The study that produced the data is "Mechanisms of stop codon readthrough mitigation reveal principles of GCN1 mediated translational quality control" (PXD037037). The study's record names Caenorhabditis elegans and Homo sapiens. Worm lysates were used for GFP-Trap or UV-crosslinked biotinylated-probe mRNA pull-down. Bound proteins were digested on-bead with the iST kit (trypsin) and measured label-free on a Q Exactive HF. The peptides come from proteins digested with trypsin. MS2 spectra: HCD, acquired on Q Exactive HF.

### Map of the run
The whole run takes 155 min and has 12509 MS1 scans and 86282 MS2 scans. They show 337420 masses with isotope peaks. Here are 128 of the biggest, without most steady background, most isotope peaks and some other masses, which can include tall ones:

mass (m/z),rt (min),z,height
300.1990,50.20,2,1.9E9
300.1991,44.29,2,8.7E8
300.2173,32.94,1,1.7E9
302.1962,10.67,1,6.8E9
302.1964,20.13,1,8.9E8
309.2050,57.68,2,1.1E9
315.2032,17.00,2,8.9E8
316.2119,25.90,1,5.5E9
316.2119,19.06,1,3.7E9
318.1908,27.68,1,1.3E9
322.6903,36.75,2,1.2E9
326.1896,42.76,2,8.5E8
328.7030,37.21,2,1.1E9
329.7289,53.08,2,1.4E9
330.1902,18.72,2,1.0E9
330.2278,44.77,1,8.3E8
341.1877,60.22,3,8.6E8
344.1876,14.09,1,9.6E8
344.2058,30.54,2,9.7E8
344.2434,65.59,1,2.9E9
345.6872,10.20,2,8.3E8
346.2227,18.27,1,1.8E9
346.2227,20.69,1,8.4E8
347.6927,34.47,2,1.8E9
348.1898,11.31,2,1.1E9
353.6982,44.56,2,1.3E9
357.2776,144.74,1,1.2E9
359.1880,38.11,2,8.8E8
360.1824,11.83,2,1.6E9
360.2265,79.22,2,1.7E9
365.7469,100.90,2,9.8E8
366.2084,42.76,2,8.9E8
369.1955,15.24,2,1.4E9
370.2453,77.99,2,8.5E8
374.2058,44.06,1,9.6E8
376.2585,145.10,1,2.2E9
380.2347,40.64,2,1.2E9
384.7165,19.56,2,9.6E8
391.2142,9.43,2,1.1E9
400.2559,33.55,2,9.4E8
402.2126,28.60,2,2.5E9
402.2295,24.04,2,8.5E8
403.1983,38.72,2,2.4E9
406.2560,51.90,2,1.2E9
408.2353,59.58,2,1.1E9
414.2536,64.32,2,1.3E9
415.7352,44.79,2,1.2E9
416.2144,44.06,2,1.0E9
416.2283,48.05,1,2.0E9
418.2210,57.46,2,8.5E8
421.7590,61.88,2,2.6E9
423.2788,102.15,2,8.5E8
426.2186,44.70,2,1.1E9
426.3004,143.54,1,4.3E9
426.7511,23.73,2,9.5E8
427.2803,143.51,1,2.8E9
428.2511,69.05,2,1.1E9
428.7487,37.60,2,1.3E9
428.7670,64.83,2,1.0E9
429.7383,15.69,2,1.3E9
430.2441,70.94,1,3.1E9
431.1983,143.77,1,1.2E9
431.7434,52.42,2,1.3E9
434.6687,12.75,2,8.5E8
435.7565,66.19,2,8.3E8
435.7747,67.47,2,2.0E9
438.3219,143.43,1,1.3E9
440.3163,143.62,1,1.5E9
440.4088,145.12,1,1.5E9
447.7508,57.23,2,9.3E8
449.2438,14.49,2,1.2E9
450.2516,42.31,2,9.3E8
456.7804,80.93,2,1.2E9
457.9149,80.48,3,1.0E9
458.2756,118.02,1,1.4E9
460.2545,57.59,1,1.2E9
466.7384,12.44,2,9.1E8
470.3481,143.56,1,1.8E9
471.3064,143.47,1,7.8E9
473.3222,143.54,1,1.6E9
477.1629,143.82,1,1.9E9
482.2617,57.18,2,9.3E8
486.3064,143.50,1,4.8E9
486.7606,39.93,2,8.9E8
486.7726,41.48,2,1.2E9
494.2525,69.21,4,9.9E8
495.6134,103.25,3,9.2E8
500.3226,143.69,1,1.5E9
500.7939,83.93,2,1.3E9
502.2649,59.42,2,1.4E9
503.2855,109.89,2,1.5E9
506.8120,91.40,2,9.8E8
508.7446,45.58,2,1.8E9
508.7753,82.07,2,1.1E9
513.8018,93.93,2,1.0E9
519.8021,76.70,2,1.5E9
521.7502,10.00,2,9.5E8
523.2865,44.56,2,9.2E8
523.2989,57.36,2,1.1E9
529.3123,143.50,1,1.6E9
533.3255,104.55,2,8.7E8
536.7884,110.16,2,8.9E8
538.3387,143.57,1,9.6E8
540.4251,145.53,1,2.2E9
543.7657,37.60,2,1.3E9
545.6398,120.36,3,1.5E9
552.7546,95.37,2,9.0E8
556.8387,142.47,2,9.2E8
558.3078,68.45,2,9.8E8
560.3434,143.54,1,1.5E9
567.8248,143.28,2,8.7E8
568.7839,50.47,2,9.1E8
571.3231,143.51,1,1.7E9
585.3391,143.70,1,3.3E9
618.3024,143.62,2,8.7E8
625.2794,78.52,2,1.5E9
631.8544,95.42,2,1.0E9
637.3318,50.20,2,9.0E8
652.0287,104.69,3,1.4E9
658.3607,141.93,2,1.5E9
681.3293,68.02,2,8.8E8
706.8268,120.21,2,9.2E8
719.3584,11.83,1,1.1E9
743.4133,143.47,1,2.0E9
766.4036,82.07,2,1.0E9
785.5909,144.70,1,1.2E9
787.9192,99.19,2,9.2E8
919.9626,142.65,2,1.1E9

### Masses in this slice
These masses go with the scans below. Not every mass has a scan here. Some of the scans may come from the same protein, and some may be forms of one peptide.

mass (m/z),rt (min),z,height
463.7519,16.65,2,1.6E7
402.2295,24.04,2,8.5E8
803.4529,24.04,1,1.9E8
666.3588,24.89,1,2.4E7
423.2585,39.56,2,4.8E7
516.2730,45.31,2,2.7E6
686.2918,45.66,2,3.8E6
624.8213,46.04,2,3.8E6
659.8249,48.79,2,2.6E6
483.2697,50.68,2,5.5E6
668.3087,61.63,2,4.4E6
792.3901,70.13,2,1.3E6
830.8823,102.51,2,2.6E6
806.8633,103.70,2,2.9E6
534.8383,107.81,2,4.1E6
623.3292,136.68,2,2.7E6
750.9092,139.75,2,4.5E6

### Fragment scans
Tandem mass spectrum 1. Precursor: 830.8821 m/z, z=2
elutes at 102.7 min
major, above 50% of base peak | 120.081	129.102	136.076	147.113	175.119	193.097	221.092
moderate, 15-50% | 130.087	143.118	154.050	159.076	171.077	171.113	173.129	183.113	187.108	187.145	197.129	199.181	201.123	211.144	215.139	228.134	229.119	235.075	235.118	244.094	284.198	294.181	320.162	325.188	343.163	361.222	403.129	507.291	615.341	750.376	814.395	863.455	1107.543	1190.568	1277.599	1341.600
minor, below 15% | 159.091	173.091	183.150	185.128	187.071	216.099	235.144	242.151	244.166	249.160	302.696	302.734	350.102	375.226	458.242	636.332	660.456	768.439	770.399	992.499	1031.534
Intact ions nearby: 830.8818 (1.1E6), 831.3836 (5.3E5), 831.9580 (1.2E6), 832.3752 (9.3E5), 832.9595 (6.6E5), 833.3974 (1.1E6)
Rank 1: GYVSM[+15.9949]DELNENVFK (confidence 99%)
Protein: Methyltransf_11 domain-containing protein (CELE_K04A8.1, Q94259)
Fragment ions:
y1 147.113
y2 294.181
y4 507.291
y5 636.332
y6 750.376
y7 863.455
y8 992.499
y9 1107.543
y11 1341.600
b2 221.092
b3 320.162
y1-18 129.102
y1-17 130.087
y10-64 1190.568
y11-64 1277.599
a2 193.097
int VS 187.108
int NE-28 216.099
int LN 228.134
int SM[+15.9949] 235.075
int NE 244.094
int ENV 343.163
int SM[+15.9949]D 350.102
immonium F 120.081
immonium Y 136.076

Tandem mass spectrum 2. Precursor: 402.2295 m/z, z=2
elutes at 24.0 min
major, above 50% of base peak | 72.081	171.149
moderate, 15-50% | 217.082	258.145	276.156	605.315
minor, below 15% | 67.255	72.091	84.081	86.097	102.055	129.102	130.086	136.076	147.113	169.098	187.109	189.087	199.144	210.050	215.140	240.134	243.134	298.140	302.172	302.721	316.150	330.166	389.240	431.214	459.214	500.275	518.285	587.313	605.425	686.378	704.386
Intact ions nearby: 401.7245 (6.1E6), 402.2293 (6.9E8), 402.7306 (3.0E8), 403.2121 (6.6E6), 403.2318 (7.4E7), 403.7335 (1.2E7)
Rank 1: VVSEIEK (confidence 99%)
Protein: Small ribosomal subunit protein eS7 (rps-7, Q23312)
Fragment ions:
y1 147.113
y2 276.156
y3 389.240
y4 518.285
y5 605.315
y6 704.386
b2 199.144
y1-18 129.102
y1-17 130.086
y2-18 258.145
y4-18 500.275
y6-18 686.378
a2 171.149
int VS-18 169.098
int VS 187.109
int SE-28 189.087
int EI-28 215.140
int SE 217.082
int EI 243.134
int VSE-18 298.140
int VSE 316.150
int SEI 330.166
immonium V 72.081
immonium K-17 84.081
immonium L/I 86.097
immonium E 102.055

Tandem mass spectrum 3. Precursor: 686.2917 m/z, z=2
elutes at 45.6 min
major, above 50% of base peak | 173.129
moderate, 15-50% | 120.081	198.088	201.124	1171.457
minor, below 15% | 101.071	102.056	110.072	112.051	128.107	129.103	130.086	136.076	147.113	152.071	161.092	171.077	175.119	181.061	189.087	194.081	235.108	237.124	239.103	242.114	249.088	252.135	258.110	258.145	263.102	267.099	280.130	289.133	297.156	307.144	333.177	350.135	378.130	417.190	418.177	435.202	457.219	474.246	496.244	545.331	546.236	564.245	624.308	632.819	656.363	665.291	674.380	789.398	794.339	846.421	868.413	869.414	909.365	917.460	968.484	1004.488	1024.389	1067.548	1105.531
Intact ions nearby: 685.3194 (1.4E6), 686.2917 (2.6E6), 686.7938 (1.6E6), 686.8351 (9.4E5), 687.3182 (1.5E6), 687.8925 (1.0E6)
Rank 1: TVFDDETEQC[+57.0215]K (confidence 99%)
Protein: AbLIM_anchor domain-containing protein (C30F12.5, H2KZ48)
Fragment ions:
y1 147.113
y2 307.144
y3 435.202
y4 564.245
y5 665.291
y6 794.339
y7 909.365
y8 1024.389
y9 1171.457
b2 201.124
y1-18 129.103
y1-17 130.086
y2-18 289.133
y3-18 417.190
y3-17 418.177
y4-18 546.236
a2 173.129
int FD-28 235.108
int EQ 258.110
int FD 263.102
int FDD 378.130
immonium Q 101.071
immonium E 102.056
immonium F 120.081

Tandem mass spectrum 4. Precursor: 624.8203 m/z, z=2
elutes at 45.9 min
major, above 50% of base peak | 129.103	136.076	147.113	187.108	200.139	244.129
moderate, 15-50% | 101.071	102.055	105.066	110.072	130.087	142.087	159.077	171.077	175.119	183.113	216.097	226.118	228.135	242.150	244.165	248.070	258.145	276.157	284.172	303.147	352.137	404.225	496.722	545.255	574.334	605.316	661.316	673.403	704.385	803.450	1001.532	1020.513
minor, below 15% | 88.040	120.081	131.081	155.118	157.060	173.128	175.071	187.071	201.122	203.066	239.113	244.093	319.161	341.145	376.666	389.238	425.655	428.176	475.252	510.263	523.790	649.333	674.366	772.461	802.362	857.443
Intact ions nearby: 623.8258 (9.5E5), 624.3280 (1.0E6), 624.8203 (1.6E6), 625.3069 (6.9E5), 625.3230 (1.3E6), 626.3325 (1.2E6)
Against scan 2, the neutral mass is about 445.18 Da heavier. Shared peaks include scan 2's y1, y2, y3, y5 and y6.
Rank 1: SDGK[+58.0055]VVSEIEK (confidence 75%); something unlisted (confidence 25%)
Protein: Small ribosomal subunit protein eS7 (rps-7, Q23312), if the peptide is right
Fragment ions:
y1 147.113
y2 276.157
y3 389.238
y5 605.316
y6 704.385
y7 803.450
y9^2 523.790
b2 203.066
b5 545.255
y1-18 129.103
y1-17 130.087
y2-18 258.145
b4-18 428.176
a2 175.071
immonium D 88.040
immonium E 102.055

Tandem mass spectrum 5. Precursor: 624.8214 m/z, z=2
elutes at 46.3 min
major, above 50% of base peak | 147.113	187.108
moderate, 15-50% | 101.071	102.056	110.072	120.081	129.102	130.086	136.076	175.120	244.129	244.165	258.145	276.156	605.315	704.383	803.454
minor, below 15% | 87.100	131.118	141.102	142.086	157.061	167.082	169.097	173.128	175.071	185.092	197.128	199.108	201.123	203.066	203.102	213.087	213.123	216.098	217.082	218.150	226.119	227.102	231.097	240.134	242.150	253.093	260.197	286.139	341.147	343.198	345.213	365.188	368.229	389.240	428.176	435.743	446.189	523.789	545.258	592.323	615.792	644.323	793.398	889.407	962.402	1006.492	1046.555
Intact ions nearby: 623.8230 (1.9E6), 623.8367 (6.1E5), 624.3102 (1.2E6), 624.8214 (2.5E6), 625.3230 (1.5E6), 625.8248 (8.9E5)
Against scan 2, this peptide measures about 445.18 Da heavier. Shared peaks include that scan's y1, y2, y3, y5 and y6. Moved by the same mass: scan 2's b2 to 644.323 (b6 here).
Rank 1: SDGK[+58.0055]VVSEIEK (confidence 75%); something unlisted (confidence 25%)
Protein: Small ribosomal subunit protein eS7 (rps-7, Q23312), if the peptide is right
Fragment ions:
y1 147.113
y2 276.156
y3 389.240
y5 605.315
y6 704.383
y7 803.454
y9^2 523.789
b2 203.066
b4 446.189
b5 545.258
b6 644.323
y1-18 129.102
y1-17 130.086
y2-18 258.145
b4-18 428.176
a2 175.071
int GK[+58.0055]V 343.198
immonium E 102.056

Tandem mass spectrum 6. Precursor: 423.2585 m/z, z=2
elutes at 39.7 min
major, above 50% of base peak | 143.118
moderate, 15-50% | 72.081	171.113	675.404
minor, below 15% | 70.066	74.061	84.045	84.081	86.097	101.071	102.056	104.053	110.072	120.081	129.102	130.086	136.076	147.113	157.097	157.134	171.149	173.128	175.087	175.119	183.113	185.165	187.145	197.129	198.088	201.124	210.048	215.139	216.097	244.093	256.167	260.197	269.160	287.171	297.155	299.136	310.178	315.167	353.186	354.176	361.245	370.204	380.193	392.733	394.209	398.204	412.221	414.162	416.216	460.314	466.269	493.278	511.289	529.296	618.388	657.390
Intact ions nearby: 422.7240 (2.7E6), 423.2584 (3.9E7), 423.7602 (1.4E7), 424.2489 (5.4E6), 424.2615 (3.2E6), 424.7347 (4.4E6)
Rank 1: unknown

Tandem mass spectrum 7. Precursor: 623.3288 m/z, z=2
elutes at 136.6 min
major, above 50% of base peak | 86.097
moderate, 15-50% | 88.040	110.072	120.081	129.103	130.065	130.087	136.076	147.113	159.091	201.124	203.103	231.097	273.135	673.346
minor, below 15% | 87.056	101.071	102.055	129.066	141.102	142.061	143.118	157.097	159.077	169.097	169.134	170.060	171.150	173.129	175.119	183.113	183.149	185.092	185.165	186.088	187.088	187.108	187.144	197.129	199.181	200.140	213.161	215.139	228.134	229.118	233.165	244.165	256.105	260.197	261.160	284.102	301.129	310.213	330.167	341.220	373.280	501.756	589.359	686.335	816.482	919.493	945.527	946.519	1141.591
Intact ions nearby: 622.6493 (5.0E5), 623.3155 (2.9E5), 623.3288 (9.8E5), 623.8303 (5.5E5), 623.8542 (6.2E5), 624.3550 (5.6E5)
Rank 1: NWENLSELIK (confidence 98%)
Protein: Methyltransf_11 domain-containing protein (CELE_K04A8.1, Q94259)
Fragment ions:
y1 147.113
y2 260.197
y3 373.280
y5 589.359
y7 816.482
y8 945.527
b2 301.129
y1-18 129.103
y1-17 130.087
b2-17 284.102
a1 87.056
a2 273.135
int LSE 330.167
immonium L/I 86.097
immonium E 102.055
immonium W 159.091

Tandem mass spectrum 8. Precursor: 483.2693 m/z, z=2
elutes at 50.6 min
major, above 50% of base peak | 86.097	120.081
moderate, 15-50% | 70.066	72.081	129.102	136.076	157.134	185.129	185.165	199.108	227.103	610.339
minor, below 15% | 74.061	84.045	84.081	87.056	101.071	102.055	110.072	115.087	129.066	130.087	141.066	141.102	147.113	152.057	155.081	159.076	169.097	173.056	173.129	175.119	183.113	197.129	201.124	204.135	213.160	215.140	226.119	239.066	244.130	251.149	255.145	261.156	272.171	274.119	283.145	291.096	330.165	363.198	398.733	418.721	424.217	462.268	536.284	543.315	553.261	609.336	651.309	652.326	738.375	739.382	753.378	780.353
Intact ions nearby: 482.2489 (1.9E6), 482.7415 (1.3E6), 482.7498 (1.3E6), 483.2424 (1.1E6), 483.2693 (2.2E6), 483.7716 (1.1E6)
Rank 1: VLTVEYNK (confidence 99%)
Protein: Methyltransf_11 domain-containing protein (CELE_K04A8.1, Q94259)
Fragment ions:
y1 147.113
y2 261.156
y3 424.217
y4 553.261
y5 652.326
y6 753.378
b2 213.160
y1-18 129.102
y1-17 130.087
y2-17 244.130
a2 185.165
int TVE 330.165
immonium V 72.081
immonium T 74.061
immonium E-18 84.045
immonium K-17 84.081
immonium L/I 86.097
immonium N 87.056
immonium E 102.055
immonium Y 136.076

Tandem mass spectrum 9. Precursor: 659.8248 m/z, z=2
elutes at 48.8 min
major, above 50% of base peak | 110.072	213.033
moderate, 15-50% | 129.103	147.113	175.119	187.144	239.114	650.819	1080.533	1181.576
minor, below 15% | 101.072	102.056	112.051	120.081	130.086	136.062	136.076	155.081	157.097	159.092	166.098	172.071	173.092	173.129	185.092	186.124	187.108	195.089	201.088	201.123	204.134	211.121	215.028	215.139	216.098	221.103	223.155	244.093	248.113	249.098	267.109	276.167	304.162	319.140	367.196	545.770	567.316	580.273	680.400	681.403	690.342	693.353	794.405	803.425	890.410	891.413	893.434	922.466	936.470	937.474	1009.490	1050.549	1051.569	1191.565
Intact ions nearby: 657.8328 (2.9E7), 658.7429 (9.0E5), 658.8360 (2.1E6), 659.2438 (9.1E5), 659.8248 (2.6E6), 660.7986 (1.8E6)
Rank 1: HTASQFLEETR (confidence 99%)
Protein: PERMeable eggshell (perm-5, Q18867)
Fragment ions:
y1 175.119
y2 276.167
y6 794.405
y7 922.466
y8 1009.490
y9 1080.533
y10 1181.576
b2 239.114
b2-18 221.103
a2 211.121
parent-18^2 650.819
immonium Q 101.072
immonium E 102.056
immonium H 110.072
immonium F 120.081

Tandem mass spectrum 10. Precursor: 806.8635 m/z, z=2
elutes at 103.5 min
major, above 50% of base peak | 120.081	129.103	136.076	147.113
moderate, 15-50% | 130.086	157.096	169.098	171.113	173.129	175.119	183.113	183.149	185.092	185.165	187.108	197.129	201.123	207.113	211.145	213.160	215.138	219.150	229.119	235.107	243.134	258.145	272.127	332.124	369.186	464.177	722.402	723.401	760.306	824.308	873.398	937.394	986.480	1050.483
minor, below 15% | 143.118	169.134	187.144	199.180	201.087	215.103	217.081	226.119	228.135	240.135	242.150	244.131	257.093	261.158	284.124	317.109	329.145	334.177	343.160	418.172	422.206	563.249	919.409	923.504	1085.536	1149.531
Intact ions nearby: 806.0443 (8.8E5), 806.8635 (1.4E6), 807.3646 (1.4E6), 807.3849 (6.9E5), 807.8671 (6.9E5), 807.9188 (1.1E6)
Rank 1: GGDSFVLLGDDDM[+15.9949]QK (confidence 99%)
Protein: AbLIM_anchor domain-containing protein (C30F12.5, H2KZ48)
Fragment ions:
y1 147.113
y3 422.206
y7 824.308
y8 937.394
y9 1050.483
y10 1149.531
b4 317.109
b5 464.177
b6 563.249
y1-18 129.103
y1-17 130.086
y2-17 258.145
y7-64 760.306
y8-64 873.398
y9-64 986.480
int SFV 334.177
immonium F 120.081

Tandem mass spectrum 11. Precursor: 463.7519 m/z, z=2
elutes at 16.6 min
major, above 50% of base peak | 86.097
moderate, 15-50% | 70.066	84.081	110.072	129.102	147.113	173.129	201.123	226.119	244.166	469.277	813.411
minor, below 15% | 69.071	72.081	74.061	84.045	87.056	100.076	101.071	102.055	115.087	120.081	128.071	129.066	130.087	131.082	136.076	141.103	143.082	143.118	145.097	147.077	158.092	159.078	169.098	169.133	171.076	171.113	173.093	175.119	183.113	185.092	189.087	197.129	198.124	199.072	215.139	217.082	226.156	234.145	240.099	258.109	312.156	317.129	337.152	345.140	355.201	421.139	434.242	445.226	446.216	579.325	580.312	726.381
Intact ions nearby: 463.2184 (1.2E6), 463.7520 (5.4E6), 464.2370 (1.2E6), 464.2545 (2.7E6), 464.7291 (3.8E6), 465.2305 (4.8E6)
Rank 1: ISEQPQPK (confidence 99%)
Protein: Methyltransf_11 domain-containing protein (CELE_K04A8.1, Q94259)
Fragment ions:
y1 147.113
y2 244.166
y4 469.277
y6 726.381
y7 813.411
b2 201.123
y1-18 129.102
y1-17 130.087
y2-18 226.156
y3-17 355.201
y5-17 580.312
b2-18 183.113
b3-18 312.156
a2 173.129
int SE-28 189.087
int QP-28 198.124
int SE-18 199.072
int SE 217.082
int QP 226.119
int EQ-18 240.099
int EQ 258.109
int SEQ 345.140
immonium P 70.066
immonium E-18 84.045
immonium K-17 84.081
immonium L/I 86.097
immonium Q 101.071
immonium E 102.055

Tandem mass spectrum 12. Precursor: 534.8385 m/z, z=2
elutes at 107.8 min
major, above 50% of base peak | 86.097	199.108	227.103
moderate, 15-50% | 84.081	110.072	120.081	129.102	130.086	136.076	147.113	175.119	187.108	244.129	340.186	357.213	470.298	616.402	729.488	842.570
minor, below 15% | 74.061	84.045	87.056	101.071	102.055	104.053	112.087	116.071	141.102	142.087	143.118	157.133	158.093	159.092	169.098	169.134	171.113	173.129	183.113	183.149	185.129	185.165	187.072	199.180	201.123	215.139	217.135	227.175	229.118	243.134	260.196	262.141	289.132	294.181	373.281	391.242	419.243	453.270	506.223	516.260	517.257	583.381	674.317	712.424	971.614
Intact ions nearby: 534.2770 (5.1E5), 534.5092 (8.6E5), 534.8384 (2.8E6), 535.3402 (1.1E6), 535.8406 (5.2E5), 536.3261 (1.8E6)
Rank 1: PEIIGK[+58.0055]LLK (confidence 75%); something unlisted (confidence 25%)
Protein: Small ribosomal subunit protein eS7 (rps-7, Q23312), if the peptide is right
Fragment ions:
y1 147.113
y2 260.196
y3 373.281
y5 616.402
y6 729.488
y7 842.570
y8 971.614
b2 227.103
b3 340.186
b4 453.270
y1-18 129.102
y1-17 130.086
a2 199.108
int IG-28 143.118
int IG 171.113
int II-28 199.180
int EI-28 215.139
int II 227.175
int EI 243.134
int GK[+58.0055] 244.129
int IGK[+58.0055] 357.213
int IIGK[+58.0055] 470.298
immonium E-18 84.045
immonium K-17 84.081
immonium L/I 86.097
immonium E 102.055

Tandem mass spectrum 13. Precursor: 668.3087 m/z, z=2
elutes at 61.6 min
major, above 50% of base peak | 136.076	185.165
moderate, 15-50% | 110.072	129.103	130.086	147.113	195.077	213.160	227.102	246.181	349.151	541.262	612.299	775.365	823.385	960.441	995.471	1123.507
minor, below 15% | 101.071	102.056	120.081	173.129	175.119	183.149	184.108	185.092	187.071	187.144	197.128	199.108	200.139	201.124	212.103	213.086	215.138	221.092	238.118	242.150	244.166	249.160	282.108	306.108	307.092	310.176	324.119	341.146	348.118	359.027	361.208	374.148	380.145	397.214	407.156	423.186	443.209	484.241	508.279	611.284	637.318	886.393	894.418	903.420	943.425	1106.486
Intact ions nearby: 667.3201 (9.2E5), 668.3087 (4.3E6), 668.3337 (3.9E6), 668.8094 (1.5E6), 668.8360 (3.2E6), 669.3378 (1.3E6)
Rank 1: NPETAGEEFDVK (confidence 99%)
Protein: Alpha/beta hydrolase fold-3 domain-containing protein (afmd-2, O62460)
Fragment ions:
y1 147.113
y2 246.181
y3 361.208
y4 508.279
y5 637.318
y7 823.385
y8 894.418
y9 995.471
y11^2 611.284
b2 212.103
b3 341.146
y1-18 129.103
y1-17 130.086
b2-17 195.077
b3-17 324.119
a2 184.108
immonium E 102.056
immonium F 120.081

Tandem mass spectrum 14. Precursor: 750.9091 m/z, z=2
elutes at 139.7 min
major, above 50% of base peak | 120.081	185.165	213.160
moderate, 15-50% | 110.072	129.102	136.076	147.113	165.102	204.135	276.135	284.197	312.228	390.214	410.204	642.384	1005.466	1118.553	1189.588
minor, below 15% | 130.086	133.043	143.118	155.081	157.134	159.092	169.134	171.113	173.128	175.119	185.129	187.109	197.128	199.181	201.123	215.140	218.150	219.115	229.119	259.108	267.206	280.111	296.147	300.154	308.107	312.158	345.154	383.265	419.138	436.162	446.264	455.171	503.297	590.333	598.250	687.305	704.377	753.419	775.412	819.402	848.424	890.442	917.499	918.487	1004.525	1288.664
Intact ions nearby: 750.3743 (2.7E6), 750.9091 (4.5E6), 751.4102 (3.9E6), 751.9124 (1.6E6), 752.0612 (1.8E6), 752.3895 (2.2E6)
Rank 1: VLVAIDDANSLWGK (confidence 99%)
Protein: Small ribosomal subunit protein mS29 (dap-3, G5EFC8)
Fragment ions:
y1 147.113
y2 204.135
y3 390.214
y4 503.297
y5 590.333
y6 704.377
y7 775.412
y8 890.442
y9 1005.466
y10 1118.553
y11 1189.588
y12 1288.664
b2 213.160
b3 312.228
b4 383.265
y1-18 129.102
y1-17 130.086
y2-17 187.109
a2 185.165
int VA-28 143.118
int AI-28 157.134
int VA 171.113
int SL-28 173.128
int AI 185.129
int SL 201.123
int ID 229.119
int LVA 284.197
int AID 300.154
immonium W 159.092

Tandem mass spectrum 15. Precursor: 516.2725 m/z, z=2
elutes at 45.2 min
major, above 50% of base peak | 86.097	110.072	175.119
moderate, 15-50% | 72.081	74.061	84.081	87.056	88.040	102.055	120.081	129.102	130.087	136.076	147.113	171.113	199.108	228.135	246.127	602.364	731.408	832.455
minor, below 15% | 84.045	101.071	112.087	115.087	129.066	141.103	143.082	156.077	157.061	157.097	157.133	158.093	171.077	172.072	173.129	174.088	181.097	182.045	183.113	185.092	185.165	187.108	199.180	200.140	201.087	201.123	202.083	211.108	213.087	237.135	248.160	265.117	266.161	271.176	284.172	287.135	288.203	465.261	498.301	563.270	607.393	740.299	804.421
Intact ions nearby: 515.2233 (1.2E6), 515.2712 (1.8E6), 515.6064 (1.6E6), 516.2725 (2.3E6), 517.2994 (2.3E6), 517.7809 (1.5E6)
Rank 1: INLQDAETK (confidence 60%); something unlisted (confidence 40%)
Protein: G2/mitotic-specific cyclin-B1 (cyb-1, Q10653), if the peptide is right
Fragment ions:
y1 147.113
y2 248.160
y5 563.270
y7 804.421
b2 228.135
y1-18 129.102
y1-17 130.087
b2-17 211.108
a2 200.140
immonium T 74.061
immonium E-18 84.045
immonium K-17 84.081
immonium L/I 86.097
immonium N 87.056
immonium D 88.040
immonium Q 101.071
immonium E 102.055

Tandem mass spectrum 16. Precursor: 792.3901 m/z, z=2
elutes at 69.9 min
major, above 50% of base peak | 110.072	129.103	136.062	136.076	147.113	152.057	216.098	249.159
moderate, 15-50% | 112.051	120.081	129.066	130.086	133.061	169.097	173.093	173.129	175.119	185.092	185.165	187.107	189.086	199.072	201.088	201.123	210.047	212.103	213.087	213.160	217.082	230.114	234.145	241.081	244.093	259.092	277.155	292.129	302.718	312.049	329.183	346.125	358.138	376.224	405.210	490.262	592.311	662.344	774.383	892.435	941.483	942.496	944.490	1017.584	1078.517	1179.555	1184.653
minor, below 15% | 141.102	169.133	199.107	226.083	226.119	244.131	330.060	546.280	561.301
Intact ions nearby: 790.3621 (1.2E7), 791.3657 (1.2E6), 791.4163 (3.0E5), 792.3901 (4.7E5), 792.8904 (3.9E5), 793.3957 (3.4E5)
Rank 1: IYQTWTETANSAAK (confidence 99%)
Protein: Trafficking protein particle complex subunit (trpp-1, B1GRL5)
Fragment ions:
y1 147.113
y4 376.224
y5 490.262
y6 561.301
y7 662.344
y9 892.435
y10 1078.517
y11 1179.555
b2 277.155
b3 405.210
y1-18 129.103
y1-17 130.086
y2-17 201.123
a2 249.159
int SAA-18 212.103
int SAA 230.114
immonium Y 136.076

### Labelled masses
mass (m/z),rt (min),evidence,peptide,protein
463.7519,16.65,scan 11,ISEQPQPK,Methyltransf_11 domain-containing protein (Q94259)
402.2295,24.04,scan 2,VVSEIEK,rps-7
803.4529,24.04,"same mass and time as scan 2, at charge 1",VVSEIEK,rps-7
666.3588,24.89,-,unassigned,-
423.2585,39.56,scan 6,unassigned,-
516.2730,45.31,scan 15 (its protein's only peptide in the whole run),INLQDAETK (uncertain),"cyb-1, if the peptide is right (rests on one peptide)"
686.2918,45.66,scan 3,TVFDDETEQC[+57.0215]K,C30F12.5
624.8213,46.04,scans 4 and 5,SDGK[+58.0055]VVSEIEK (uncertain),"rps-7, if the peptide is right"
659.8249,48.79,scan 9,HTASQFLEETR,perm-5
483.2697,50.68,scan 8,VLTVEYNK,Methyltransf_11 domain-containing protein (Q94259)
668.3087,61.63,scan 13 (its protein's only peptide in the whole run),NPETAGEEFDVK,afmd-2 (rests on one peptide)
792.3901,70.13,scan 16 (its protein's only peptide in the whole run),IYQTWTETANSAAK,trpp-1 (rests on one peptide)
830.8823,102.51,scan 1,GYVSM[+15.9949]DELNENVFK,Methyltransf_11 domain-containing protein (Q94259)
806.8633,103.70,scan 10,GGDSFVLLGDDDM[+15.9949]QK,C30F12.5
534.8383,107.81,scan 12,PEIIGK[+58.0055]LLK (uncertain),"rps-7, if the peptide is right"
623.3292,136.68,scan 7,NWENLSELIK,Methyltransf_11 domain-containing protein (Q94259)
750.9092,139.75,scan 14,VLVAIDDANSLWGK,dap-3

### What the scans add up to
- Scans 1, 7, 8 and 11: 4 peptides of Methyltransf_11 domain-containing protein (CELE_K04A8.1, Q94259). These scans cover residues 69-82, 116-123, 163-172 and 226-233 of its 376 residues.
- Scans 3 and 10: 2 peptides of AbLIM_anchor domain-containing protein (C30F12.5, H2KZ48). These scans cover residues 25-35 and 142-156 of its 385 residues.